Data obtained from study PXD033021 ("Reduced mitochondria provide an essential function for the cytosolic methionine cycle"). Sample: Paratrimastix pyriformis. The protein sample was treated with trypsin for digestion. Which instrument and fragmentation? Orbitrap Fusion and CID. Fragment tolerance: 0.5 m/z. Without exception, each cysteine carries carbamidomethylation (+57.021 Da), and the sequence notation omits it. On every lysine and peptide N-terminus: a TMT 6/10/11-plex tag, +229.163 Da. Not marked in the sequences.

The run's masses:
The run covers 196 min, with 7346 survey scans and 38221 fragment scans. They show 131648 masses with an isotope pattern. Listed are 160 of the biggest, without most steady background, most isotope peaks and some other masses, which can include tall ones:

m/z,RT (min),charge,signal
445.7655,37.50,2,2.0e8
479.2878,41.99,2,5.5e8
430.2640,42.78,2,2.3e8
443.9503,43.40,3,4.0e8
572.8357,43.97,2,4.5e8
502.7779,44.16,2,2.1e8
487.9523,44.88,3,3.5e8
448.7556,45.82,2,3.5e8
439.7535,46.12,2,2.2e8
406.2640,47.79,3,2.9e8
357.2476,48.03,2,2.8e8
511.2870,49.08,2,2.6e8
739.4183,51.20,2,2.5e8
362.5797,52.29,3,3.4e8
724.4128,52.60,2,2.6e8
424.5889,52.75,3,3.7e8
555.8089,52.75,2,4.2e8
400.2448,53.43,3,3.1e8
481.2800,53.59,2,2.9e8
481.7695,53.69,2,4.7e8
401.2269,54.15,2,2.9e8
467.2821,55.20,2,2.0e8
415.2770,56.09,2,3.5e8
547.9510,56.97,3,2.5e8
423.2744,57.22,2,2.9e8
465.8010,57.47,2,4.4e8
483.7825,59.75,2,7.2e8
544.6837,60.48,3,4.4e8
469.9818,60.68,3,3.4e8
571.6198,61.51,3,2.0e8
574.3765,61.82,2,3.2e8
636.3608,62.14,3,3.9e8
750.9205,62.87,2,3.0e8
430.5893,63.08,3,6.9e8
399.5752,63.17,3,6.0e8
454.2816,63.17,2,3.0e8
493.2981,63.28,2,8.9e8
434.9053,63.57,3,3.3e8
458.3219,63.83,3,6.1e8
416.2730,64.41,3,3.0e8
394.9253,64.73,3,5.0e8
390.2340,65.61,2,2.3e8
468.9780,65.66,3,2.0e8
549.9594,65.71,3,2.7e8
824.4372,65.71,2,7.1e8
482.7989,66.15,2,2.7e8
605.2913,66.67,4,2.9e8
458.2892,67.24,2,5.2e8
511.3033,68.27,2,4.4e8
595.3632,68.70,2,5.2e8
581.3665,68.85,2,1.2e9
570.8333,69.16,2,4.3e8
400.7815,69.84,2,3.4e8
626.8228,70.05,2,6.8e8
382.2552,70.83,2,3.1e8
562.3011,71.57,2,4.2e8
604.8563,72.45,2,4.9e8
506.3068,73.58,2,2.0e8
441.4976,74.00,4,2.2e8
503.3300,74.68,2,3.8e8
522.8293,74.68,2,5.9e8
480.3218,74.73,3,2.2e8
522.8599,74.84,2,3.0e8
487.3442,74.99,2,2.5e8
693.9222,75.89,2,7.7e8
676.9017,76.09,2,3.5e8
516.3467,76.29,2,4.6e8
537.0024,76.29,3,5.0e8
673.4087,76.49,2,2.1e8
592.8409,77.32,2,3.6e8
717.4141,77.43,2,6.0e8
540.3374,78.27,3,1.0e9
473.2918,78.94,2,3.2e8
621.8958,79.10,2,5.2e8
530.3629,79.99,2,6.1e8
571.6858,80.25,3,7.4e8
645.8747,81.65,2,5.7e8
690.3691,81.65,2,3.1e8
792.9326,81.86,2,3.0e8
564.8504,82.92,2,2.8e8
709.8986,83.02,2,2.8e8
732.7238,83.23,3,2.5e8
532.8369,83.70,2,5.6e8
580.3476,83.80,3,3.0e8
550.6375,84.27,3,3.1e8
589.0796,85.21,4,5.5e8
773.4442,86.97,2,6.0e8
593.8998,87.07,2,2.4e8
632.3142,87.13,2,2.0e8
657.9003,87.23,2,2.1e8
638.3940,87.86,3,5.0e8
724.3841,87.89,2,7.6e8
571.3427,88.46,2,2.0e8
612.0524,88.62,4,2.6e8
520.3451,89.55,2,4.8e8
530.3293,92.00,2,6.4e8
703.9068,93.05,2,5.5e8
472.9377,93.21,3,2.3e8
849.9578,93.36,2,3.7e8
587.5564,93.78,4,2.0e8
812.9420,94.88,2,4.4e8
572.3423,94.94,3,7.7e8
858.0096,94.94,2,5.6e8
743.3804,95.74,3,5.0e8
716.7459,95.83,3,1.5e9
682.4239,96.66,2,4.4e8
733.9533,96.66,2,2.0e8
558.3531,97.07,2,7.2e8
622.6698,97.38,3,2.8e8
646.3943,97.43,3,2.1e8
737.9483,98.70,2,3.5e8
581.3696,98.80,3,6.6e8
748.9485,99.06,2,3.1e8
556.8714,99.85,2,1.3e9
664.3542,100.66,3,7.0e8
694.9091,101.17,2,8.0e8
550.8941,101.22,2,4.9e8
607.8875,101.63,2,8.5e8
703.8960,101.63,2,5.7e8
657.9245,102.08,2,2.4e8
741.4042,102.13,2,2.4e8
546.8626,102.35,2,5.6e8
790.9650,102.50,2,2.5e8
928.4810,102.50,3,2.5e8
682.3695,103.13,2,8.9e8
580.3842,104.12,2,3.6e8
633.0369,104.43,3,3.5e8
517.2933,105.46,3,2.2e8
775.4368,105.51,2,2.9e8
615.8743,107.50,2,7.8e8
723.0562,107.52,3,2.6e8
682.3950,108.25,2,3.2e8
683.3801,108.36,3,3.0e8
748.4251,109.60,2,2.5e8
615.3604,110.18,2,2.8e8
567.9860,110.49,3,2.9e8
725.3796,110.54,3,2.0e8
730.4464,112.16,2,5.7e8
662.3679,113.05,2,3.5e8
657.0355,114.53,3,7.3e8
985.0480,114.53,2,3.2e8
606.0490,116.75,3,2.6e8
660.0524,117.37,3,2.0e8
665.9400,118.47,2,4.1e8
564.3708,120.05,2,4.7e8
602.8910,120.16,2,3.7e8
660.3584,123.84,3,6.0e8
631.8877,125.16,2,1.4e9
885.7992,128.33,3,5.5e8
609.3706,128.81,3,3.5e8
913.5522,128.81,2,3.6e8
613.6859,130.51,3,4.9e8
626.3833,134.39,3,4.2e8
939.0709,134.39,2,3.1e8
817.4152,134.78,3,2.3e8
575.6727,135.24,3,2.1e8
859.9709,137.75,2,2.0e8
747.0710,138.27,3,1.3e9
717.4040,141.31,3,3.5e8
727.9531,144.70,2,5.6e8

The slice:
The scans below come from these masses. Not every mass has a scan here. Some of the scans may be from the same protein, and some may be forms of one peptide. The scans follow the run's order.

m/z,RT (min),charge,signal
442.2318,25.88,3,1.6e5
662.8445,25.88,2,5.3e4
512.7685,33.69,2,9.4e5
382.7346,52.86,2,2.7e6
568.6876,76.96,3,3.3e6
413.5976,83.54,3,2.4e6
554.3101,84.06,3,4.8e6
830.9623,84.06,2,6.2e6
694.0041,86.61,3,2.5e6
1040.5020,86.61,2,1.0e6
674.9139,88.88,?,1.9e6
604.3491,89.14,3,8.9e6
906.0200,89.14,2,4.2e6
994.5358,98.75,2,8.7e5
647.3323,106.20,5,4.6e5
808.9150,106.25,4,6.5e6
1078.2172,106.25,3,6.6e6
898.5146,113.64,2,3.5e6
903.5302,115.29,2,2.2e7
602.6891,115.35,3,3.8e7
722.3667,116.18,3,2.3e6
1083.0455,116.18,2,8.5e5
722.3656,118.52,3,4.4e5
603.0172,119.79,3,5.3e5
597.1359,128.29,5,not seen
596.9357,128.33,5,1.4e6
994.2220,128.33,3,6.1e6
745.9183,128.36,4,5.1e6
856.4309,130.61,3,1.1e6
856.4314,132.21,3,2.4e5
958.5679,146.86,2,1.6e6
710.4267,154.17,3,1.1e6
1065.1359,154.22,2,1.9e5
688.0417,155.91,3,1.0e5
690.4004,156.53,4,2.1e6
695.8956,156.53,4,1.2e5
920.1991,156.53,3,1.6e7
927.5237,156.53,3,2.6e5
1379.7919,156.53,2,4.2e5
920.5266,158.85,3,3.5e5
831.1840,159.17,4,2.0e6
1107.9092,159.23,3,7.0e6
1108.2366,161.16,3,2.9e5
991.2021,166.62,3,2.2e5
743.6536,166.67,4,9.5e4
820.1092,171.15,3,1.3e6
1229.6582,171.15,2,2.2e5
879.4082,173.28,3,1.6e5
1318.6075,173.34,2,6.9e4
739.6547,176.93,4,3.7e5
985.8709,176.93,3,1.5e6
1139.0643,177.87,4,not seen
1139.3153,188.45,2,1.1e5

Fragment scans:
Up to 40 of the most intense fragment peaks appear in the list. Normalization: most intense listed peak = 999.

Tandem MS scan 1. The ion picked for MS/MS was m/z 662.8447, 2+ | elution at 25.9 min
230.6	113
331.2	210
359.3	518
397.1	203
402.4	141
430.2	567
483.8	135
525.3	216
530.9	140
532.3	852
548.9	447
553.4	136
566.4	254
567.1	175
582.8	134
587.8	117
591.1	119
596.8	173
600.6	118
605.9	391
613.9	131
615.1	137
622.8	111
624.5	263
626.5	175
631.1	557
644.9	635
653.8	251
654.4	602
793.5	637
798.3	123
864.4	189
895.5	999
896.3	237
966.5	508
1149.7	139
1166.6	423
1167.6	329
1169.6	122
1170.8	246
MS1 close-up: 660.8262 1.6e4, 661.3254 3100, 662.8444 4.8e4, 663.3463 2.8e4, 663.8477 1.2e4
Top hit: EAPHEAANTR, probability 99%
From: Nodal modulator 3 (PAPYR_3891, A0ABQ8UQM5)
Interpreted peaks: 331.2 a1 or y6++, 359.3 b1, 402.4 a2, 430.2 b2, 483.8 y9++, 525.3 b8++, 532.3 y5, 653.8 p-H2O++, 793.5 b5, 798.3 y7, 864.4 b6, 895.5 y8, 896.3 y8 13C, 966.5 y9

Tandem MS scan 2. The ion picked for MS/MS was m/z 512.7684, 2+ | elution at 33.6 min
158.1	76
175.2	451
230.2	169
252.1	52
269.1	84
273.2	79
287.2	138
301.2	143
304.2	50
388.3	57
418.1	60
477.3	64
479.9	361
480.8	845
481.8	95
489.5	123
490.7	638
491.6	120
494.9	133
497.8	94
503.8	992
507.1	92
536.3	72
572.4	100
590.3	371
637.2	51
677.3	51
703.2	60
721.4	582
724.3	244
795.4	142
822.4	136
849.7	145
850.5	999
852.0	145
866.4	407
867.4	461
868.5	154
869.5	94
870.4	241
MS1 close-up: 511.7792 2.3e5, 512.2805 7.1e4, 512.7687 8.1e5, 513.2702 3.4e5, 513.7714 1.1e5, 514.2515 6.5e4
Top hit: ASTTMER, probability 99%
From: Nodal modulator 3 (PAPYR_3891, A0ABQ8UQM5)
Interpreted peaks: 158.1 y1-NH3, 175.2 y1, 269.1 y4++, 273.2 a1, 287.2 y2-NH3, 301.2 b1, 304.2 y2, 388.3 b2, 418.1 y3-NH3, 489.5 b3, 503.8 p-H2O++, 536.3 y4, 572.4 b4-H2O, 590.3 b4, 637.2 y5, 703.2 b5-H2O, 721.4 b5, 724.3 y6, 822.4 a6, 850.5 b6

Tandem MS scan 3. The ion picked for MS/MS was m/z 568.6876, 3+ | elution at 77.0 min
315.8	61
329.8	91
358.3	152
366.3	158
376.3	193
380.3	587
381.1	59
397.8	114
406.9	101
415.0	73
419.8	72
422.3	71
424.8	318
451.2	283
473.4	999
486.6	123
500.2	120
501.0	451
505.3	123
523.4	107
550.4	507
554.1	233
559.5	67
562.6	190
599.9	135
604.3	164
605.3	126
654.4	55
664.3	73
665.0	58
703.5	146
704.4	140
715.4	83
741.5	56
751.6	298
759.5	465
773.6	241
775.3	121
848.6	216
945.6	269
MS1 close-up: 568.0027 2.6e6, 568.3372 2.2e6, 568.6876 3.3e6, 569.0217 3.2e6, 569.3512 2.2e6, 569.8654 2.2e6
Top hit: KATPPPMFK, probability 99%
From: PDI protein A prpA (PAPYR_5356, A0ABQ8UHW5)
Interpreted peaks: 329.8 b2++, 358.3 y1-H2O, 376.3 y1 or y4++, 380.3 b3++, 419.8 b4-H2O++, 424.8 y5++, 473.4 y6++, 505.3 y2-H2O, 523.4 y2, 550.4 y8-H2O++, 654.4 y3, 665.0 b8++, 741.5 b3-H2O, 751.6 y4, 759.5 b3, 848.6 y5, 945.6 y6

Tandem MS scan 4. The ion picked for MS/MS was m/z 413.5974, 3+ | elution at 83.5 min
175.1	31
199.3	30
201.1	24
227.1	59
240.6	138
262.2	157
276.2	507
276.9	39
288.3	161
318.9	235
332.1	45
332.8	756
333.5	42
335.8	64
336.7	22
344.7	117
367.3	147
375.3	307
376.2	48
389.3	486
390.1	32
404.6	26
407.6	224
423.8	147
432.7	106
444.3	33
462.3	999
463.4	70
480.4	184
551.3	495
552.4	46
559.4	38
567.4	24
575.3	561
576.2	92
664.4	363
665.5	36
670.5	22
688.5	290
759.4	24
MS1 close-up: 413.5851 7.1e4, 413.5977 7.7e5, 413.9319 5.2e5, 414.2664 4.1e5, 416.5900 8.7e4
Top hit: HLAILSLSR, probability 99%
From: Nodal modulator 3 (PAPYR_3891, A0ABQ8UQM5)
Interpreted peaks: 175.1 y1, 240.6 b2++, 262.2 y2, 276.2 b3++, 288.3 y5++, 332.8 b4++, 335.8 y6-H2O++, 344.7 y6++, 367.3 b1, 375.3 y3, 376.2 y3 13C, 389.3 b5++, 407.6 p-H2O+++, 423.8 b6-H2O++, 432.7 b6++, 462.3 y4, 463.4 y4 13C, 480.4 b2, 551.3 b3, 552.4 b3 13C, 575.3 y5, 576.2 y5 13C, 664.4 b4, 665.5 b4 13C, 670.5 y6-H2O, 688.5 y6, 759.4 y7

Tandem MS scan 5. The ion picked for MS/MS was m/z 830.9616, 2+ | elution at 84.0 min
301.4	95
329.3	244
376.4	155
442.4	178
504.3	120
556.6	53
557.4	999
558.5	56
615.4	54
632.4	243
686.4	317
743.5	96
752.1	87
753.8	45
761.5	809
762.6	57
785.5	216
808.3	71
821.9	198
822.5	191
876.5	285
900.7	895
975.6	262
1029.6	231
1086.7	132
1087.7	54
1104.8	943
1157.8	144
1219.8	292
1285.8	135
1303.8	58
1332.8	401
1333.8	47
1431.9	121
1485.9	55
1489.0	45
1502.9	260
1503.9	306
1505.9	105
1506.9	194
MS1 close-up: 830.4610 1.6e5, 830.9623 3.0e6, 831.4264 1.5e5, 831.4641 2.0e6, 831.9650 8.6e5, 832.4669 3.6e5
Top hit: VLDEVDEQQK, probability 99%
From: ATP synthase F0 subunit 8 (PAPYR_4872, A0ABQ8UJC5)
Interpreted peaks: 301.4 a1, 329.3 b1, 376.4 y1, 442.4 b2, 504.3 y2, 557.4 b3, 558.5 b3 13C, 615.4 y3-NH3, 632.4 y3, 686.4 b4, 743.5 y4-H2O, 761.5 y4, 762.6 y4 13C, 785.5 b5, 821.9 p-H2O++, 876.5 y5, 900.7 b6, 975.6 y6, 1029.6 b7, 1086.7 y7-H2O, 1104.8 y7, 1157.8 b8, 1219.8 y8, 1285.8 b9, 1332.8 y9, 1333.8 y9 13C

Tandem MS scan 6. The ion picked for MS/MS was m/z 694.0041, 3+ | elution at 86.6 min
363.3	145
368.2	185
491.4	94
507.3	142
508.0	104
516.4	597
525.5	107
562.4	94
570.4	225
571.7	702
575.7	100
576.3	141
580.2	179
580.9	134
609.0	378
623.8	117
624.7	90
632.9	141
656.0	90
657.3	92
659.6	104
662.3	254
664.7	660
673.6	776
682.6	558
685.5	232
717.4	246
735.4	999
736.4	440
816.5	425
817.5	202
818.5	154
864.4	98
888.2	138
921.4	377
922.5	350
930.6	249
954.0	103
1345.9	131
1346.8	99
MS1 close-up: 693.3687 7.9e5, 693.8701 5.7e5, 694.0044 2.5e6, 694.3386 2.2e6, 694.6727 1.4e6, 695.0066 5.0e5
Top hit: SVEGDVNTQGEPFQGMR, probability 99%
From: Nodal modulator 3 (PAPYR_3891, A0ABQ8UQM5)
Interpreted peaks: 363.3 y3, 368.2 y6++, 491.4 y4, 507.3 b8-H2O++, 516.4 b8++, 525.5 y9++, 571.7 b9-H2O++, 575.7 y10++, 580.2 b9++, 609.0 b10++, 623.8 y11-H2O++, 632.9 y11++, 664.7 b11-H2O++, 673.6 b11++, 682.6 y12++, 717.4 b5, 735.4 y6, 736.4 y6 13C, 816.5 b6, 817.5 b6 13C, 864.4 y7, 888.2 b15++, 921.4 y8, 930.6 b7

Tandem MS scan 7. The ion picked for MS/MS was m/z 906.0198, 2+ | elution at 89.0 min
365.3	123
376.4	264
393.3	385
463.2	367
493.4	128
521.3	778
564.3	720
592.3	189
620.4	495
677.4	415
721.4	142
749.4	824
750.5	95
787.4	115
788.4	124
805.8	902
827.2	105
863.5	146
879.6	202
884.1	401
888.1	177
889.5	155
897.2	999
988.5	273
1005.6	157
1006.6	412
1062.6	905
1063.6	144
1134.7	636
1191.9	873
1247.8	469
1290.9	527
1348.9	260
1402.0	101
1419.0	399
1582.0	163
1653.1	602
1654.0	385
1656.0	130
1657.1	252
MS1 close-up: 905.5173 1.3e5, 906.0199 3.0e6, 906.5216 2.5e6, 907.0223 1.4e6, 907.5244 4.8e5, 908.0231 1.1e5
Top hit: YQVEGTVQITSK, probability 99%
From: Nodal modulator 3 (PAPYR_3891, A0ABQ8UQM5)
Interpreted peaks: 365.3 a1, 376.4 y1, 393.3 b1, 463.2 y2, 493.4 a2, 521.3 b2, 564.3 y3, 592.3 a3, 620.4 b3, 677.4 y4, 721.4 a4, 749.4 b4, 750.5 b4 13C, 787.4 y5-H2O, 788.4 b5-H2O or y5-NH3, 805.8 y5, 879.6 a6, 889.5 b6-H2O, 897.2 p-H2O++, 988.5 b7-H2O or y7-NH3, 1005.6 y7, 1006.6 b7, 1062.6 y8, 1063.6 y8 13C, 1134.7 b8, 1191.9 y9, 1247.8 b9, 1290.9 y10, 1348.9 b10, 1402.0 y11-NH3, 1419.0 y11

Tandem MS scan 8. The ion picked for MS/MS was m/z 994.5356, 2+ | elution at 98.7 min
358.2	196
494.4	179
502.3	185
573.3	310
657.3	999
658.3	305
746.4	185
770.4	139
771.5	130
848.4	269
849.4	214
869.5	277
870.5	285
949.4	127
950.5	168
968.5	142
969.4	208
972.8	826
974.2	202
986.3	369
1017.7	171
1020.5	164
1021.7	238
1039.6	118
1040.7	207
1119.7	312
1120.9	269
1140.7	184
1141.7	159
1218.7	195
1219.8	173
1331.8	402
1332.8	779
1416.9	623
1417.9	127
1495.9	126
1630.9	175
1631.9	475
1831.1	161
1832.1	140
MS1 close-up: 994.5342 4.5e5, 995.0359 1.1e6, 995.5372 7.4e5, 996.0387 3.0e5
Top hit: GAPSDIVVATPAGEGVYR, probability 90%
From: Nodal modulator 3 (PAPYR_3891, A0ABQ8UQM5)
Interpreted peaks: 358.2 b2, 494.4 y4, 657.3 b5, 658.3 b5 13C, 770.4 b6, 848.4 y8, 869.5 b7, 949.4 y9, 950.5 b8-H2O, 968.5 b8, 1020.5 y10, 1021.7 b9-H2O, 1039.6 b9, 1119.7 y11, 1120.9 y11 13C, 1140.7 b10, 1141.7 b10 13C, 1218.7 y12, 1219.8 y12 13C, 1331.8 y13, 1630.9 y16

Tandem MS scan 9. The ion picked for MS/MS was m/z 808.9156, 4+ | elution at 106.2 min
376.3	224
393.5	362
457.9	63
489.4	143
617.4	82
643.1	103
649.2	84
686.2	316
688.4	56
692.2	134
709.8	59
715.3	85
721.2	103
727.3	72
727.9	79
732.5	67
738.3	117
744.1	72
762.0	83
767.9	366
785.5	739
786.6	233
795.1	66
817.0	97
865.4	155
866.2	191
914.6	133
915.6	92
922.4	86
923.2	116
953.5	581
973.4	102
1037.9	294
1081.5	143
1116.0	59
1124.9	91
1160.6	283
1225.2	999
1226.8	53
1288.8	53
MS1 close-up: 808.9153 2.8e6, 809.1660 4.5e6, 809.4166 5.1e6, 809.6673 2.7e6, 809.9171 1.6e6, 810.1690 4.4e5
Top hit: GCIQFDRPSYYINTESSAEPAQLK, probability 99%
From: Nodal modulator 3 (PAPYR_3891, A0ABQ8UQM5)
Interpreted peaks: 376.3 y1, 393.5 y5++, 457.9 y6++, 489.4 y2, 617.4 y3, 727.3 b10++, 762.0 y18+++, 785.5 y5, 786.6 y5 13C, 865.4 b12++, 914.6 y6, 915.6 y6 13C, 922.4 b13++ or a6, 973.4 b14++, 1037.9 b15++, 1081.5 b16++, 1124.9 b17++, 1288.8 y10

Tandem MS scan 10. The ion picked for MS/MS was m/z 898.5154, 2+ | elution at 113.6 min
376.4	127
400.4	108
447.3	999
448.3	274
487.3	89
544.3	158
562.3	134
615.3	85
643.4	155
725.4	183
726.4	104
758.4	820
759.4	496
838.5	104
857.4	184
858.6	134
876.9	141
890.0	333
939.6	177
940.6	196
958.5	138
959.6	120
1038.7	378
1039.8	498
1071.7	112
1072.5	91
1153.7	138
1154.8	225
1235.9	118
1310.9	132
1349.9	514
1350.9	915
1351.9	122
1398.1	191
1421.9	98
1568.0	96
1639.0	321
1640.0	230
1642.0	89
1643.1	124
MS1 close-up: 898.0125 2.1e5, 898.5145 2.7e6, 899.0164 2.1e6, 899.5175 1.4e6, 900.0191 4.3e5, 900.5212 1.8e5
Top hit: GLSGVDVTLYDAK, probability 99%
From: Nodal modulator 3 (PAPYR_3891, A0ABQ8UQM5)
Interpreted peaks: 376.4 y1, 400.4 b2, 447.3 y2, 448.3 y2 13C, 487.3 b3, 544.3 b4, 562.3 y3, 615.3 a5, 643.4 b5, 725.4 y4, 726.4 y4 13C, 758.4 b6, 759.4 b6 13C, 838.5 y5, 857.4 b7, 890.0 p-H2O++, 939.6 y6, 940.6 b8-H2O, 958.5 b8, 1038.7 y7, 1071.7 b9, 1072.5 b9 13C, 1153.7 y8, 1349.9 b11

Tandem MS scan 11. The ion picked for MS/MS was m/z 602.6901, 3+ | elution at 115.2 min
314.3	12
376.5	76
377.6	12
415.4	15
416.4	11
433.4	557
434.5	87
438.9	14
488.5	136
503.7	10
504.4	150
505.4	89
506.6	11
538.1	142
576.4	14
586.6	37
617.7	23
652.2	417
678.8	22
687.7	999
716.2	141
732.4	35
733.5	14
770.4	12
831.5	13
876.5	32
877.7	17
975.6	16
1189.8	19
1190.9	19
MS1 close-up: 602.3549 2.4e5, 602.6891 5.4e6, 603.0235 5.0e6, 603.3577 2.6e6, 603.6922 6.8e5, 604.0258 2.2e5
Top hit: GFAVSGQVVDLAGK, probability 99%
From: Nodal modulator 3 (PAPYR_3891, A0ABQ8UQM5)
Interpreted peaks: 376.5 y1, 377.6 y1 13C, 433.4 y2, 488.5 b8++, 504.4 y3, 538.1 b9++, 617.7 y4, 652.2 b11++, 687.7 b12++, 716.2 b13++, 732.4 y5, 733.5 y5 13C, 876.5 b7, 877.7 b7 13C, 975.6 b8, 1189.8 b10

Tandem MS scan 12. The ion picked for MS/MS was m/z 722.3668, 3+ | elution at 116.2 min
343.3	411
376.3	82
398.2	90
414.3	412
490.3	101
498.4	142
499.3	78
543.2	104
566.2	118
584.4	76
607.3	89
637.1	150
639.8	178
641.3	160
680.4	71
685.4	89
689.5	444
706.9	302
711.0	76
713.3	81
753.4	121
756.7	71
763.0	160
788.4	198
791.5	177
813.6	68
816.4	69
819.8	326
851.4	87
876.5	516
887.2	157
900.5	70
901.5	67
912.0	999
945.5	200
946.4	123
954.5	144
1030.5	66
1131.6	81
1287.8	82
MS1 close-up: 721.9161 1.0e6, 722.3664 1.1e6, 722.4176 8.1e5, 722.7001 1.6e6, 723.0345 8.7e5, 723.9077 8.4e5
Top hit: NAQTDAN(+0.98)GEFVFGGLAPAR, probability 90%
From: Nodal modulator 3 (PAPYR_3891, A0ABQ8UQM5)
Interpreted peaks: 343.3 y3, 398.2 b2-NH3, 414.3 y4, 543.2 b3, 566.2 b9++, 584.4 y6, 639.8 b10++, 641.3 y7, 680.4 b11-H2O++, 689.5 b11++, 763.0 b12++, 788.4 y8, 791.5 b13++, 819.8 b14++, 945.5 b7, 946.4 b7 13C, 1131.6 b9

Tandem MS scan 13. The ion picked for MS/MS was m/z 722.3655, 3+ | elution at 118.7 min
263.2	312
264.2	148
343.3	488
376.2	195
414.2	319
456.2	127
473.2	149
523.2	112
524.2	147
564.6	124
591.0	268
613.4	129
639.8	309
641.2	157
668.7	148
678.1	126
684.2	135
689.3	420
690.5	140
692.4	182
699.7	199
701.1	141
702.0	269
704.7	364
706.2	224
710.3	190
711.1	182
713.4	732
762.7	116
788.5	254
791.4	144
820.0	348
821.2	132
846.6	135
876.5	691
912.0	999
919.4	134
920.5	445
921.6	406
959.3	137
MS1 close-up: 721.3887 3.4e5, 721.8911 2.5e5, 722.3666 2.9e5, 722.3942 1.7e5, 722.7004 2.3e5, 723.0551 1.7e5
Same precursor as scan 12, but 2 min later. The peaks in common include that scan's b10++, b11++, b13++, b14++, y3, y4, y7 and y8.
Top hit: NAQTDAN(+0.98)GEFVFGGLAPAR, probability 65% / N(+0.98)AQTDANGEFVFGGLAPAR, probability 10% / NAQ(+0.98)TDANGEFVFGGLAPAR, probability 5%
From: Nodal modulator 3 (PAPYR_3891, A0ABQ8UQM5)
Interpreted peaks for the first candidate: 343.3 y3, 414.2 y4, 639.8 b10++, 641.2 y7, 668.7 y13++, 689.3 b11++, 788.5 y8, 791.4 b13++, 820.0 b14++

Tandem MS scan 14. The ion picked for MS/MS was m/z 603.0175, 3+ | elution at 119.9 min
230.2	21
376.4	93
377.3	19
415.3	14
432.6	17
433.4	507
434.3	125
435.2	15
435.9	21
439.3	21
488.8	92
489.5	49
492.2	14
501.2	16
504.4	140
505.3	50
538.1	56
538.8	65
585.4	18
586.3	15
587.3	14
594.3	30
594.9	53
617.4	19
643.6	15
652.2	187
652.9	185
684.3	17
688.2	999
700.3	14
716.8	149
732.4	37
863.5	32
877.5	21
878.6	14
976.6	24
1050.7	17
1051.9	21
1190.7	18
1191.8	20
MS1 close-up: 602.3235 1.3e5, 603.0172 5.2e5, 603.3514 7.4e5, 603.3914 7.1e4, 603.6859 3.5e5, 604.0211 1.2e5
Compared with scan 11, the neutral mass is about 0.98 Da heavier. Shared peaks include scan 11's b8++, b12++, y1, y2, y3 and y5.
Top hit: GFAVSGQ(+0.98)VVDLAGK, probability 90%
From: Nodal modulator 3 (PAPYR_3891, A0ABQ8UQM5)
Interpreted peaks: 376.4 y1, 377.3 y1 13C, 433.4 y2, 439.3 b7++, 488.8 b8++, 504.4 y3, 652.2 y11++ or b11++, 688.2 b12++, 716.8 b13++, 732.4 y5, 877.5 b7, 878.6 b7 13C, 976.6 b8, 1190.7 b10

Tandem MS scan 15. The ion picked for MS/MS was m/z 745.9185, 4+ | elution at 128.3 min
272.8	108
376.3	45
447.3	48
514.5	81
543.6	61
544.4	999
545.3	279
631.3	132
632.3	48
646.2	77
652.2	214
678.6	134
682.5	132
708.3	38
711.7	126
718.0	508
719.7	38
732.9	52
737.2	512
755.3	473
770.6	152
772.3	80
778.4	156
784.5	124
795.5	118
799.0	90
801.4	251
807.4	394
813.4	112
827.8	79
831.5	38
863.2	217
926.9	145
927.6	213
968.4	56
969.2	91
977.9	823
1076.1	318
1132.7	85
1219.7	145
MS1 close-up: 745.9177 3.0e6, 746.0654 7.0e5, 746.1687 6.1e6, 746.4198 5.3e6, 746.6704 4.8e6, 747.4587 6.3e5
Top hit: DVTNFLLEHQLGGAQTPVLSSPAK, probability 99%
From: PDI protein A prpA (PAPYR_5356, A0ABQ8UHW5)
Interpreted peaks: 272.8 y3++, 376.3 y1, 447.3 y2, 514.5 y8++, 544.4 y3, 631.3 y4, 632.3 y4 13C, 770.6 b11++, 778.4 y14++ or a5, 799.0 b12++, 813.4 y6-H2O, 827.8 b13++, 831.5 y6, 863.2 b14++, 926.9 b15++, 968.4 b16-H2O++, 977.9 b16++

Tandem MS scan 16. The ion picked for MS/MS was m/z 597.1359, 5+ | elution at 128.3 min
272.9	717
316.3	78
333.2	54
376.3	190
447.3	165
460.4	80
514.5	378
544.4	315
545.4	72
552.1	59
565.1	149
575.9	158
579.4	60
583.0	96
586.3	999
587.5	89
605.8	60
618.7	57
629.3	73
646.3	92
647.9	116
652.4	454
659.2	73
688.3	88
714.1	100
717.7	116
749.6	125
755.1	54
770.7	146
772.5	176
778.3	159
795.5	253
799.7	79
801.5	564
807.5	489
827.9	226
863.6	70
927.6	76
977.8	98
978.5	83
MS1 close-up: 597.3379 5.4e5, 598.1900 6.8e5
Compared with scan 15, the neutral mass is about 1.00 Da heavier. Recurring here: scan 15's b13++, b14++, y1, y2, y3, y3++ and y8++.
Top hit: DVTN(+0.98)FLLEHQLGGAQTPVLSSPAK, probability 70% / DVTNFLLEHQLGGAQTPVLSSPAK with an M+1 precursor, probability 15% / DVTNFLLEHQ(+0.98)LGGAQTPVLSSPAK, probability 5%
From: PDI protein A prpA (PAPYR_5356, A0ABQ8UHW5)
Interpreted peaks for the first candidate: 272.9 y3++, 316.3 y4++, 376.3 y1, 447.3 y2, 514.5 y8++, 544.4 y3, 565.1 y9++, 688.3 y18+++, 778.3 y14++, 799.7 b12++, 807.5 b5, 827.9 b13++, 863.6 b14++, 927.6 b15++, 978.5 b16++

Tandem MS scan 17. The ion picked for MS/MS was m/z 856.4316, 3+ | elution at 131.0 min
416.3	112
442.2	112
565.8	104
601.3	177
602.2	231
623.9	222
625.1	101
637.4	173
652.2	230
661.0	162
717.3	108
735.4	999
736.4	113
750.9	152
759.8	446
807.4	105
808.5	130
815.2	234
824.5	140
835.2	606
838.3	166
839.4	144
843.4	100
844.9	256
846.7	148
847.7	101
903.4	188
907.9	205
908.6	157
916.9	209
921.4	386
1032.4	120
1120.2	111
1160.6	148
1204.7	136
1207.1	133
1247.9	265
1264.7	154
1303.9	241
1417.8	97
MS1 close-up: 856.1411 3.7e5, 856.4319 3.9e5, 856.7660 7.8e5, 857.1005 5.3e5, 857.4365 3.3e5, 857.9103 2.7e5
Compared with scan 6, the neutral mass is about 487.28 Da heavier. Recurring here: scan 6's y6 and y8. Moved by the same mass, divided by the ion's charge: that scan's b5 to 1204.7 (b10 here), b6 to 1303.9 (b11 here), b7 to 1417.8 (b12 here), b8++ to 759.8 (b13++ here).
Top hit: LVAGFSVEGDVNTQGEPFQGMR, probability 90%
From: Nodal modulator 3 (PAPYR_3891, A0ABQ8UQM5)
Interpreted peaks: 442.2 b2, 623.9 y11-H2O++, 717.3 b5 or y6-H2O, 735.4 y6, 736.4 y6 13C, 759.8 b13++, 815.2 b14-H2O++, 843.4 b15-H2O++, 903.4 y8-H2O or b7, 907.9 b16-H2O++, 916.9 b16++ or y17-H2O++, 921.4 y8, 1032.4 y9-NH3 or b8, 1204.7 b10, 1264.7 y11, 1303.9 b11, 1417.8 b12

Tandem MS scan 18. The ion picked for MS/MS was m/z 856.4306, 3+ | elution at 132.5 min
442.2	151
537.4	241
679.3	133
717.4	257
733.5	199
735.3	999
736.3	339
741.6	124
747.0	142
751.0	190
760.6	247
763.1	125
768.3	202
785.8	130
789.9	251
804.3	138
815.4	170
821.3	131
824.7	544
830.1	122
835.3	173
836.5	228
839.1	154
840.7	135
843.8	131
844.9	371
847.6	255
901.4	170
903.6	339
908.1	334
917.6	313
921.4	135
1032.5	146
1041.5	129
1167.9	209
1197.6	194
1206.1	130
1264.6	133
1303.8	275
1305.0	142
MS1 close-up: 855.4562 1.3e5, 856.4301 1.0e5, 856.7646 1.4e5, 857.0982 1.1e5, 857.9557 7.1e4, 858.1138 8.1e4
Same precursor as scan 17, but 2 min later. Shared peaks include that scan's b2, y6, y8 and y11.
Top hit: LVAGFSVEGDVNTQGEPFQGMR, probability 90%
From: Nodal modulator 3 (PAPYR_3891, A0ABQ8UQM5)
Interpreted peaks: 442.2 b2, 717.4 b5, 735.3 y6, 736.3 y6 13C, 751.0 b13-H2O++, 768.3 y14++, 804.3 b6, 903.6 b7, 908.1 b16-H2O++, 921.4 y8, 1032.5 b8, 1197.6 b21++, 1264.6 y11

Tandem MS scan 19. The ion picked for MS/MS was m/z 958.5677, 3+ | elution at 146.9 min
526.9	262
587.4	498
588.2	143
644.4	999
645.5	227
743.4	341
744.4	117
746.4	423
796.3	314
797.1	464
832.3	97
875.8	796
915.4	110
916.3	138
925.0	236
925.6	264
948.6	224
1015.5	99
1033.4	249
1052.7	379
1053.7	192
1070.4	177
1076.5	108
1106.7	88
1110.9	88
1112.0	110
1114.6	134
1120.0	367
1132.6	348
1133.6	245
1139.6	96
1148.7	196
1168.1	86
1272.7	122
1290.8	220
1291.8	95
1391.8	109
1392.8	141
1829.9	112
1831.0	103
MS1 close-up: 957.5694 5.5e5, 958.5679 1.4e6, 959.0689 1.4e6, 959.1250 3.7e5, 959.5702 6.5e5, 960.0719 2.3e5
Top hit: unknown

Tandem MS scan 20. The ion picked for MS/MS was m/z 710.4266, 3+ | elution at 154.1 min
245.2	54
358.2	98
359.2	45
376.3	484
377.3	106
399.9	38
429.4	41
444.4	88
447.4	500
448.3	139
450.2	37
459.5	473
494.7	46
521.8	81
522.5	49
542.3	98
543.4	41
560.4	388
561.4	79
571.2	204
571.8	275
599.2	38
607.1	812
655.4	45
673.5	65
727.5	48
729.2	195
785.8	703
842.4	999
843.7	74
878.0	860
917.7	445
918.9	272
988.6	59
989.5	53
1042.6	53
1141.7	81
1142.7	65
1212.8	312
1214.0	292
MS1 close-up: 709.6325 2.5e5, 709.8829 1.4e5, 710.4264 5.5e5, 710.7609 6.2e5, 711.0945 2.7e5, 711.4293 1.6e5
Top hit: TIPSVAEDVAPFLIAK, probability 99%
From: Nodal modulator 3 (PAPYR_3891, A0ABQ8UQM5)
Interpreted peaks: 358.2 y1-H2O, 376.3 y1, 377.3 y1 13C, 399.9 b6++, 429.4 y2-H2O, 444.4 b2, 447.4 y2, 448.3 y2 13C, 459.5 y6++, 521.8 b8++, 560.4 y3, 561.4 y3 13C, 571.2 b9++, 607.1 b10++, 655.4 b11++, 673.5 y4, 727.5 b5, 729.2 b12++, 785.8 b13++, 842.4 b14++, 843.7 y14++, 917.7 y6, 988.6 y7, 1042.6 b8, 1141.7 b9, 1142.7 b9 13C, 1212.8 b10, 1214.0 b10 13C

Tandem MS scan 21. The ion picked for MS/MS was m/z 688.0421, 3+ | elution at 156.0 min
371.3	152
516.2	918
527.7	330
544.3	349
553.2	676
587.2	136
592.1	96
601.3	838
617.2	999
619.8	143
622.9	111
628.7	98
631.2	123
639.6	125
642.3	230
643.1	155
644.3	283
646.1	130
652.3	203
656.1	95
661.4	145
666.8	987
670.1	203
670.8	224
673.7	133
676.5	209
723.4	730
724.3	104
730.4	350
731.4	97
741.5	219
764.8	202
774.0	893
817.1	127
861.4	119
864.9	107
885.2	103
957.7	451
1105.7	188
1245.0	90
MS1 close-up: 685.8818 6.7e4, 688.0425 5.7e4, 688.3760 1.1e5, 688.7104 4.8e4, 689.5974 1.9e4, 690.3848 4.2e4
Top hit: VSILVTDPFMLTPEDR, probability 90%
From: alpha-1,6-mannosyl-glycoprotein 6-beta-N-acetylglucosaminyltransferase (PAPYR_1100, A0ABQ8UUD4)
Interpreted peaks: 516.2 y4, 527.7 b8++, 553.2 y9++, 601.3 b9++, 617.2 y5, 642.3 b4, 652.3 y11-H2O++, 661.4 y11++, 666.8 b10++, 723.4 b11++, 730.4 y6, 731.4 y6 13C, 741.5 b5, 774.0 b12++, 861.4 y7, 957.7 b7, 1105.7 y9

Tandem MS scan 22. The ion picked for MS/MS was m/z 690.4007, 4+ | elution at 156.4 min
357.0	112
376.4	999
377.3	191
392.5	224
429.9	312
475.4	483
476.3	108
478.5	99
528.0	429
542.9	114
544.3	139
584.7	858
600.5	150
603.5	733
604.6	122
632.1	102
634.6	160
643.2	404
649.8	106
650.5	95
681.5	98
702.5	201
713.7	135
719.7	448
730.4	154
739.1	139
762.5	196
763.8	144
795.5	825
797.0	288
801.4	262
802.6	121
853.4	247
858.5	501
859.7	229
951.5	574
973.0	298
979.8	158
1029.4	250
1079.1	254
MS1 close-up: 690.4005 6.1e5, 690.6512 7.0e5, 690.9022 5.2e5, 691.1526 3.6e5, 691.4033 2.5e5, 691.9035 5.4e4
Top hit: SVQVSAGPVLDVDFTQALVQVK, probability 99%
From: Nodal modulator 3 (PAPYR_3891, A0ABQ8UQM5)
Interpreted peaks: 376.4 y1, 377.3 y1 13C, 429.9 b7++, 475.4 y2, 476.3 y2 13C, 528.0 b9++, 544.3 b3, 603.5 y3, 604.6 y3 13C, 632.1 y9++, 643.2 b4, 702.5 y4, 730.4 b5, 739.1 y11++, 801.4 b6, 853.4 y13++, 858.5 b7, 859.7 b7 13C, 951.5 y15++, 979.8 y16++, 1029.4 b18++, 1079.1 b19++

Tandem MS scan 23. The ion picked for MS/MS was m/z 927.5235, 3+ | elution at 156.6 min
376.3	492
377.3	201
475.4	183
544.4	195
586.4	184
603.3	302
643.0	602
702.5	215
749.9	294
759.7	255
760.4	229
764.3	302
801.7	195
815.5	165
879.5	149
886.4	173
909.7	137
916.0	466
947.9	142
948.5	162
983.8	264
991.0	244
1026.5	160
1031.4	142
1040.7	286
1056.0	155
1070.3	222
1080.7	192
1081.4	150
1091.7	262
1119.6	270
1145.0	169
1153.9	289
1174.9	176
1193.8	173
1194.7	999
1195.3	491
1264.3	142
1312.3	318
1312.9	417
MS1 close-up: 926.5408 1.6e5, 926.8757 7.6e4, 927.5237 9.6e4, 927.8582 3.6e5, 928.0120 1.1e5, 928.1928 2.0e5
Against scan 22, the neutral mass is about 21.97 Da heavier. Shared peaks include that scan's b3, y1, y2, y3 and y4. Shifted by that mass, divided by the ion's charge: that scan's y11++ to 749.9, y16++ to 991.0.
Top hit: SVQVSAGPVLDVDFTQALVQVK with a sodium ion in place of a proton (+21.982 Da); the site is not settled, probability 90%
From: Nodal modulator 3 (PAPYR_3891, A0ABQ8UQM5)
Interpreted peaks: 376.3 y1, 475.4 y2, 544.4 b3, 586.4 y3-NH3, 603.3 y3, 702.5 y4, 749.9 y11++, 759.7 b13++, 815.5 y5, 886.4 y6, 947.9 b16++, 983.8 b17++, 991.0 y16++, 1026.5 y17++, 1080.7 b19-H2O++, 1119.6 y19++, 1153.9 b20++

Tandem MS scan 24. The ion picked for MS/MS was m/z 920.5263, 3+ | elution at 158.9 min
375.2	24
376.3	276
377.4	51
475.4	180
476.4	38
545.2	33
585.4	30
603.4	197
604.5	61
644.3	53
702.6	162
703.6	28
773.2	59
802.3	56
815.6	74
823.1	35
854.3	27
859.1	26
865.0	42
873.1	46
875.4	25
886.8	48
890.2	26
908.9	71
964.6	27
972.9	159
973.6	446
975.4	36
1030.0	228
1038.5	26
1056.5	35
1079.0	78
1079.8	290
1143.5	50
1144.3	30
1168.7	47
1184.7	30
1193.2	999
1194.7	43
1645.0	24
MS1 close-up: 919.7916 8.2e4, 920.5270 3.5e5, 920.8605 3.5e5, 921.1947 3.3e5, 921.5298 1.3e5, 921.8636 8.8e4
Against scan 22, this peptide measures about 0.98 Da heavier. Shared peaks include scan 22's y1, y2, y3 and y4.
Top hit: SVQ(+0.98)VSAGPVLDVDFTQALVQVK, probability 95%
From: Nodal modulator 3 (PAPYR_3891, A0ABQ8UQM5)
Interpreted peaks: 376.3 y1, 377.4 y1 13C, 475.4 y2, 476.4 y2 13C, 545.2 b3, 585.4 y3-H2O, 603.4 y3, 604.5 y3 13C, 644.3 b4, 702.6 y4, 703.6 y4 13C, 802.3 b6, 815.6 y5, 823.1 b14++, 972.9 b17++, 1030.0 b18++, 1168.7 b10, 1645.0 b14

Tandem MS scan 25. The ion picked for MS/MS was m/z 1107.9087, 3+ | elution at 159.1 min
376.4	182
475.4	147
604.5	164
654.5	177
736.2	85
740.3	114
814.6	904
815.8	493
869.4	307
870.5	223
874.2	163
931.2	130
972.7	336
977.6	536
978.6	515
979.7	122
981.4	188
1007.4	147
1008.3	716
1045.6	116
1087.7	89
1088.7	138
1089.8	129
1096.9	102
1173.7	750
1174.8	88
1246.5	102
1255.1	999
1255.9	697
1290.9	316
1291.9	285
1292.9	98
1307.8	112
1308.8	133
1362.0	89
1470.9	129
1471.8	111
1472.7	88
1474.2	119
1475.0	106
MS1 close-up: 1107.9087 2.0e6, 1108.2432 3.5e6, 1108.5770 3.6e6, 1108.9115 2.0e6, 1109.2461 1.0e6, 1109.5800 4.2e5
Top hit: EYAFEPNNLYFELTAGQQYPIEVK, probability 90%
From: Nodal modulator 3 (PAPYR_3891, A0ABQ8UQM5)
Interpreted peaks: 376.4 y1, 475.4 y2, 604.5 y3, 736.2 b10++, 740.3 b4, 814.6 y5, 869.4 b5, 874.2 b12++, 977.6 y6, 981.4 b14++, 1008.3 y15++, 1087.7 y7-H2O, 1088.7 y7-NH3, 1290.9 y9, 1307.8 b9, 1362.0 y10, 1470.9 b10, 1471.8 b10 13C

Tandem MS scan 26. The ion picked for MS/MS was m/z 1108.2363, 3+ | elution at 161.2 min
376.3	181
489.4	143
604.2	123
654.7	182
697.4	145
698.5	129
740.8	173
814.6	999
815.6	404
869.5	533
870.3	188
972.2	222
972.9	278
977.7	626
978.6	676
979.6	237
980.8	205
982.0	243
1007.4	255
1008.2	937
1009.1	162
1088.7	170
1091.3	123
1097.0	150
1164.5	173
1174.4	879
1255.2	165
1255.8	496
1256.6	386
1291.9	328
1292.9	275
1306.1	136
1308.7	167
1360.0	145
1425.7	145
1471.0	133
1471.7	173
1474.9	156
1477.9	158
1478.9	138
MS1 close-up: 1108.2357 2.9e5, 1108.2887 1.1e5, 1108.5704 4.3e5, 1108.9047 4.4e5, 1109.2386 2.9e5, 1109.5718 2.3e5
Top hit: EYAFEPNN(+0.98)LYFELTAGQQYPIEVK, probability 30% / EYAFEPN(+0.98)NLYFELTAGQQYPIEVK, probability 25% / EYAFEPNNLYFELTAGQ(+0.98)QYPIEVK, probability 15% / EYAFEPNNLYFELTAGQQ(+0.98)YPIEVK, probability 15%
From: Nodal modulator 3 (PAPYR_3891, A0ABQ8UQM5)
Interpreted peaks for the first candidate: 376.3 y1, 489.4 y6++, 604.2 y3, 814.6 y5, 815.6 y5 13C, 869.5 b5, 870.3 b5 13C, 977.7 y6, 982.0 b14++, 1008.2 y15++, 1088.7 y7-NH3, 1255.2 b19++, 1308.7 b9, 1471.7 b10

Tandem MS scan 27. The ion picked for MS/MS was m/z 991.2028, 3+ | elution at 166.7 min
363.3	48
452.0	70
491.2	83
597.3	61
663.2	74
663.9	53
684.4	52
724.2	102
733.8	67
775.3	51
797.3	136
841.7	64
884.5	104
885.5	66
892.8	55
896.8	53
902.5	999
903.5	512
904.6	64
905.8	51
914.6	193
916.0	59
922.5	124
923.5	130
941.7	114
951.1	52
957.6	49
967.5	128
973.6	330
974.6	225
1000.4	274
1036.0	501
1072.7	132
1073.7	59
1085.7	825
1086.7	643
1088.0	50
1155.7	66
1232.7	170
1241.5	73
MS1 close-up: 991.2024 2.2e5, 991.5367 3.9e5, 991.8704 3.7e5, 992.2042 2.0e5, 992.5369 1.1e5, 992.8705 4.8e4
Top hit: DM(+15.99)GLLFYPPSVSFSLVAPAATADK, probability 90%
From: Nodal modulator 3 (PAPYR_3891, A0ABQ8UQM5)
Interpreted peaks: 452.0 y7++, 491.2 y2, 775.3 b5, 884.5 y7-H2O, 902.5 y7, 903.5 y7 13C, 922.5 b6, 941.7 b15-H2O++, 973.6 y8, 974.6 y8 13C, 1000.4 b16++, 1036.0 b17++, 1072.7 y9, 1073.7 y9 13C, 1085.7 b7, 1086.7 b7 13C

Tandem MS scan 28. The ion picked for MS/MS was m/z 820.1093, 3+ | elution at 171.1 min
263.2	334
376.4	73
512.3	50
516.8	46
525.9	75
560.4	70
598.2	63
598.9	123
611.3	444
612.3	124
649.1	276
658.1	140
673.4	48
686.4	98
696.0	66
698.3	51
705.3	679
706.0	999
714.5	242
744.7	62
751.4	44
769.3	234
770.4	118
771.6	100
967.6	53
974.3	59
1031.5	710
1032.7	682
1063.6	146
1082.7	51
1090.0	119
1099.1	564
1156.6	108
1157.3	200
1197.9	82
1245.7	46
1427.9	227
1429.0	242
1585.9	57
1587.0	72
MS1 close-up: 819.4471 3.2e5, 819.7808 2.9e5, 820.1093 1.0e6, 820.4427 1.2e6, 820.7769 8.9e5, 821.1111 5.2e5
Top hit: NPAVPLQTYTIPSVAEDVAPF, probability 90%
From: Nodal modulator 3 (PAPYR_3891, A0ABQ8UQM5)
Interpreted peaks: 263.2 y2, 512.3 b3, 525.9 b8++, 611.3 b4, 612.3 b4 13C, 649.1 b10-H2O++, 658.1 b10++, 696.0 y13-H2O++, 714.5 b11++, 1031.5 y10, 1090.0 b19-H2O++, 1099.1 b19++, 1245.7 y12, 1427.9 b11, 1429.0 b11 13C

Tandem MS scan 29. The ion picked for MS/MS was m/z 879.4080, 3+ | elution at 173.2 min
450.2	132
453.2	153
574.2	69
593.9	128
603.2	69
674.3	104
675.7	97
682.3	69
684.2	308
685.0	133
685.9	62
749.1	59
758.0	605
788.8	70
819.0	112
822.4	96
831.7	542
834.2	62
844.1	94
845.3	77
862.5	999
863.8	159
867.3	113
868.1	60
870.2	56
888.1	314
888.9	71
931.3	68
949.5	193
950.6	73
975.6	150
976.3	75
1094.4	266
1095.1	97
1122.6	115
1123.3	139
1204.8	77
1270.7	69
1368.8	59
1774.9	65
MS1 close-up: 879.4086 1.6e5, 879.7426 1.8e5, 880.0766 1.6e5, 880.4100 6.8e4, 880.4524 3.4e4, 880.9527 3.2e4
Top hit: ESVECDPTGYFFLPVDTPGNY, probability 90%
From: Nodal modulator 3 (PAPYR_3891, A0ABQ8UQM5)
Interpreted peaks: 450.2 y4, 674.3 b4, 675.7 b10-H2O++, 684.2 b10++, 749.1 b11-H2O++, 758.0 b11++, 822.4 b12-H2O++, 831.7 b12++, 862.5 y8, 888.1 b13++, 931.3 b6-H2O, 949.5 b6, 950.6 b6 13C, 975.6 y9, 1094.4 b17++, 1122.6 y10, 1204.8 b9, 1774.9 b13

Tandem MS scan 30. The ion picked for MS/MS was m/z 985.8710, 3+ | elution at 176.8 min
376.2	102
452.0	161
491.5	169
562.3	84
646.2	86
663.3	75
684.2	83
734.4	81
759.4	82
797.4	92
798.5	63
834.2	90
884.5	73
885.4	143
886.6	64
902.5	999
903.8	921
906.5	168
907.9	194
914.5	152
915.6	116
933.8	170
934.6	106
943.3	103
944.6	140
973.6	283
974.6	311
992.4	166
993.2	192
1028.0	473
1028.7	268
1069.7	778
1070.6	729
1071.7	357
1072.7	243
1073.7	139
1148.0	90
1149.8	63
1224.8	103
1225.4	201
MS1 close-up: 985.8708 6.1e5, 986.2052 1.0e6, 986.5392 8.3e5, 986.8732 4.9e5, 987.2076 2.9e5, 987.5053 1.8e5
Compared with scan 27, the neutral mass is about 16.00 Da lighter. Shared peaks include scan 27's y2, y7, y7++ and y8. Shifted by that mass, divided by the ion's charge: scan 27's b5 to 759.4, b6 to 906.5, b7 to 1069.7, b16++ to 992.4, b17++ to 1028.0.
Top hit: DMGLLFYPPSVSFSLVAPAATADK, probability 99%
From: Nodal modulator 3 (PAPYR_3891, A0ABQ8UQM5)
Interpreted peaks: 376.2 y1, 452.0 y7++, 491.5 y2, 562.3 y3, 663.3 y4, 734.4 y5, 759.4 b5, 884.5 y7-H2O, 902.5 y7, 906.5 b6, 933.8 b15-H2O++, 973.6 y8, 992.4 b16++, 1028.0 b17++, 1069.7 b7

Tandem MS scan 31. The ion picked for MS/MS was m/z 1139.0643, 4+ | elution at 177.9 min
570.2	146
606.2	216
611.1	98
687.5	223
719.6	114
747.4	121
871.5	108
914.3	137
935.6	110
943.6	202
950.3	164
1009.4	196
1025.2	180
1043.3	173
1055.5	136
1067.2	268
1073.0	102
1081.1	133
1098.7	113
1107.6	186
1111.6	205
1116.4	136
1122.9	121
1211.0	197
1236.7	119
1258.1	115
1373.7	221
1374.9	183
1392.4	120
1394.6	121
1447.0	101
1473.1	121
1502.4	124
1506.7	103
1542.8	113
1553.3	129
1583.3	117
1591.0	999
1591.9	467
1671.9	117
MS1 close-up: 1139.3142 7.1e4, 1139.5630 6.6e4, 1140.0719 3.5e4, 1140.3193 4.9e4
Top hit: VAFTAYGSLAYPN(+0.98)GEPASDVVMALYQGSSLQDEVATDEK, probability 35% / VAFTAYGSLAYPNGEPASDVVMALYQGSSLQ(+0.98)DEVATDEK, probability 10% / VAFTAYGSLAYPNGEPASDVVMALYQ(+0.98)GSSLQDEVATDEK, probability 5%
From: Nodal modulator 3 (PAPYR_3891, A0ABQ8UQM5), if the peptide is right
Interpreted peaks for the first candidate: 719.6 b5, 950.3 y15++, 1107.6 y18++, 1111.6 a9, 1373.7 b11, 1502.4 b27++, 1591.0 y28++

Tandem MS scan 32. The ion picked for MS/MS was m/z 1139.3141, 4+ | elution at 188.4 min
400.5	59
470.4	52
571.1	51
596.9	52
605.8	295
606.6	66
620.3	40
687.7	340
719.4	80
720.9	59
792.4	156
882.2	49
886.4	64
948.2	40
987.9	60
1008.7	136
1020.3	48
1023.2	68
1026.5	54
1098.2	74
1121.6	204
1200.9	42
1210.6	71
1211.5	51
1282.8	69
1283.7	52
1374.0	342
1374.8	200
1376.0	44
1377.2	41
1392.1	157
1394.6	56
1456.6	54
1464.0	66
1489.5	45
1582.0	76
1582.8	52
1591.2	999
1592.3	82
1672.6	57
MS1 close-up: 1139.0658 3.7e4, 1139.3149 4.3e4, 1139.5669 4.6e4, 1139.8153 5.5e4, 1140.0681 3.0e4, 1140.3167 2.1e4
Top hit: VAFTAYGSLAYPN(+0.98)GEPASDVVMALYQGSSLQDEVATDEK with an M+1 precursor, probability 80%
From: Nodal modulator 3 (PAPYR_3891, A0ABQ8UQM5), if the peptide is right
Interpreted peaks: 400.5 b2, 605.8 b10++, 620.3 y3, 687.7 b11++, 719.4 b5, 792.4 y5, 1008.7 b8-H2O, 1026.5 b8, 1210.6 b10, 1211.5 b10 13C, 1374.0 b11, 1374.8 b11 13C, 1392.1 y24++, 1591.2 y28++, 1672.6 y29++

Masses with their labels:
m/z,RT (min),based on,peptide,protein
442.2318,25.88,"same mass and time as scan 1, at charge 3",EAPHEAANTR,Nodal modulator 3 (A0ABQ8UQM5)
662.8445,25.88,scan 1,EAPHEAANTR,Nodal modulator 3 (A0ABQ8UQM5)
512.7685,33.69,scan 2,ASTTMER,Nodal modulator 3 (A0ABQ8UQM5)
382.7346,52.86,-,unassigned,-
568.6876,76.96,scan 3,KATPPPMFK,PDI protein A prpA (A0ABQ8UHW5)
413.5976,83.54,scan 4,HLAILSLSR,Nodal modulator 3 (A0ABQ8UQM5)
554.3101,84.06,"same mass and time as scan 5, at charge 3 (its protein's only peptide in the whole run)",VLDEVDEQQK,ATP synthase F0 subunit 8 (A0ABQ8UJC5) (rests on one peptide)
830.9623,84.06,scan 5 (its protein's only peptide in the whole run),VLDEVDEQQK,ATP synthase F0 subunit 8 (A0ABQ8UJC5) (rests on one peptide)
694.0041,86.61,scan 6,SVEGDVNTQGEPFQGMR,Nodal modulator 3 (A0ABQ8UQM5)
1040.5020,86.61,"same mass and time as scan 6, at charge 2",SVEGDVNTQGEPFQGMR,Nodal modulator 3 (A0ABQ8UQM5)
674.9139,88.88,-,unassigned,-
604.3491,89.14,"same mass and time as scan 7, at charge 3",YQVEGTVQITSK,Nodal modulator 3 (A0ABQ8UQM5)
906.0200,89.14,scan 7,YQVEGTVQITSK,Nodal modulator 3 (A0ABQ8UQM5)
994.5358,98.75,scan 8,GAPSDIVVATPAGEGVYR,Nodal modulator 3 (A0ABQ8UQM5)
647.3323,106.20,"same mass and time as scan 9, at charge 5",GCIQFDRPSYYINTESSAEPAQLK,Nodal modulator 3 (A0ABQ8UQM5)
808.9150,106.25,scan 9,GCIQFDRPSYYINTESSAEPAQLK,Nodal modulator 3 (A0ABQ8UQM5)
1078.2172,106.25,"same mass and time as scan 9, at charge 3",GCIQFDRPSYYINTESSAEPAQLK,Nodal modulator 3 (A0ABQ8UQM5)
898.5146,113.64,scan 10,GLSGVDVTLYDAK,Nodal modulator 3 (A0ABQ8UQM5)
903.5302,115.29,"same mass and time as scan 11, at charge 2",GFAVSGQVVDLAGK,Nodal modulator 3 (A0ABQ8UQM5)
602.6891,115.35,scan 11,GFAVSGQVVDLAGK,Nodal modulator 3 (A0ABQ8UQM5)
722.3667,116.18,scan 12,NAQTDAN(+0.98)GEFVFGGLAPAR,Nodal modulator 3 (A0ABQ8UQM5)
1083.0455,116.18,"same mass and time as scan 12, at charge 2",NAQTDAN(+0.98)GEFVFGGLAPAR,Nodal modulator 3 (A0ABQ8UQM5)
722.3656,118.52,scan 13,NAQTDAN(+0.98)GEFVFGGLAPAR (site uncertain),Nodal modulator 3 (A0ABQ8UQM5)
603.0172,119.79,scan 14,GFAVSGQ(+0.98)VVDLAGK,Nodal modulator 3 (A0ABQ8UQM5)
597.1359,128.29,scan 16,DVTN(+0.98)FLLEHQLGGAQTPVLSSPAK (uncertain),PDI protein A prpA (A0ABQ8UHW5)
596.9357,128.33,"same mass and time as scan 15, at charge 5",DVTNFLLEHQLGGAQTPVLSSPAK,PDI protein A prpA (A0ABQ8UHW5)
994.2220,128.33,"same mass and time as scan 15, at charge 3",DVTNFLLEHQLGGAQTPVLSSPAK,PDI protein A prpA (A0ABQ8UHW5)
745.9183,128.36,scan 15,DVTNFLLEHQLGGAQTPVLSSPAK,PDI protein A prpA (A0ABQ8UHW5)
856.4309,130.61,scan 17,LVAGFSVEGDVNTQGEPFQGMR,Nodal modulator 3 (A0ABQ8UQM5)
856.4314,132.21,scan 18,LVAGFSVEGDVNTQGEPFQGMR,Nodal modulator 3 (A0ABQ8UQM5)
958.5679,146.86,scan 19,unassigned,-
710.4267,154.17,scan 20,TIPSVAEDVAPFLIAK,Nodal modulator 3 (A0ABQ8UQM5)
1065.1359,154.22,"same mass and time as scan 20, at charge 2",TIPSVAEDVAPFLIAK,Nodal modulator 3 (A0ABQ8UQM5)
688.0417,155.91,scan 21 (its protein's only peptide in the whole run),VSILVTDPFMLTPEDR,"alpha-1,6-mannosyl-glycoprotein 6-beta-N-acetylglucosaminyltransferase (A0ABQ8UUD4) (rests on one peptide)"
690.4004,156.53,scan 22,SVQVSAGPVLDVDFTQALVQVK,Nodal modulator 3 (A0ABQ8UQM5)
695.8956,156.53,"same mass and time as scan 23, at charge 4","SVQVSAGPVLDVDFTQALVQVK, carrying a sodium ion in place of a proton (+21.982 Da) at an undetermined site",Nodal modulator 3 (A0ABQ8UQM5)
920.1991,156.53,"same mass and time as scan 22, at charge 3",SVQVSAGPVLDVDFTQALVQVK,Nodal modulator 3 (A0ABQ8UQM5)
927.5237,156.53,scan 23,SVQVSAGPVLDVDFTQALVQVK with a sodium ion in place of a proton (+21.982 Da) (unlocalised),Nodal modulator 3 (A0ABQ8UQM5)
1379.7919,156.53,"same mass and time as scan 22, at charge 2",SVQVSAGPVLDVDFTQALVQVK,Nodal modulator 3 (A0ABQ8UQM5)
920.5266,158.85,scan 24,SVQ(+0.98)VSAGPVLDVDFTQALVQVK,Nodal modulator 3 (A0ABQ8UQM5)
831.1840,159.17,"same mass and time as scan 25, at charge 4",EYAFEPNNLYFELTAGQQYPIEVK,Nodal modulator 3 (A0ABQ8UQM5)
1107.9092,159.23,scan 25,EYAFEPNNLYFELTAGQQYPIEVK,Nodal modulator 3 (A0ABQ8UQM5)
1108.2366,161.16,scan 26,EYAFEPNN(+0.98)LYFELTAGQQYPIEVK (site uncertain),Nodal modulator 3 (A0ABQ8UQM5)
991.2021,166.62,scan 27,DM(+15.99)GLLFYPPSVSFSLVAPAATADK,Nodal modulator 3 (A0ABQ8UQM5)
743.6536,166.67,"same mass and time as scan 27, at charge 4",DM(+15.99)GLLFYPPSVSFSLVAPAATADK,Nodal modulator 3 (A0ABQ8UQM5)
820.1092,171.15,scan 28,NPAVPLQTYTIPSVAEDVAPF,Nodal modulator 3 (A0ABQ8UQM5)
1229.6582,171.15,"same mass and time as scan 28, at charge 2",NPAVPLQTYTIPSVAEDVAPF,Nodal modulator 3 (A0ABQ8UQM5)
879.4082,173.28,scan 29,ESVECDPTGYFFLPVDTPGNY,Nodal modulator 3 (A0ABQ8UQM5)
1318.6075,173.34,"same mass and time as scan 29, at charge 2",ESVECDPTGYFFLPVDTPGNY,Nodal modulator 3 (A0ABQ8UQM5)
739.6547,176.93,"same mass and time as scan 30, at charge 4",DMGLLFYPPSVSFSLVAPAATADK,Nodal modulator 3 (A0ABQ8UQM5)
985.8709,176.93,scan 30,DMGLLFYPPSVSFSLVAPAATADK,Nodal modulator 3 (A0ABQ8UQM5)
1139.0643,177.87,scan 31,VAFTAYGSLAYPN(+0.98)GEPASDVVMALYQGSSLQDEVATDEK (only a guess),"Nodal modulator 3 (A0ABQ8UQM5), if the peptide is right"
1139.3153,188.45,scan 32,VAFTAYGSLAYPN(+0.98)GEPASDVVMALYQGSSLQDEVATDEK with an M+1 precursor (uncertain),"Nodal modulator 3 (A0ABQ8UQM5), if the peptide is right"

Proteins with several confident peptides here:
- Scans 1, 2, 4, 6, 7, 8, 9, 10, 11, 12, 13, 14, 17, 18, 20, 22, 23, 24, 25, 26, 27, 28, 29 and 30: 17 peptides of Nodal modulator 3 (PAPYR_3891, A0ABQ8UQM5). These scans cover residues 37-43, 69-89, 141-153, 211-232, 318-331, 465-486, 612-635, 639-650, 655-681, 715-738, 865-883, 892-915, 1040-1064 and 1113-1122 of its 1213 residues. Scans 31 and 32 may belong here too.
- Scans 3, 15 and 16: 2 peptides of PDI protein A prpA (PAPYR_5356, A0ABQ8UHW5). These scans cover residues 147-170 and 190-198 of its 474 residues.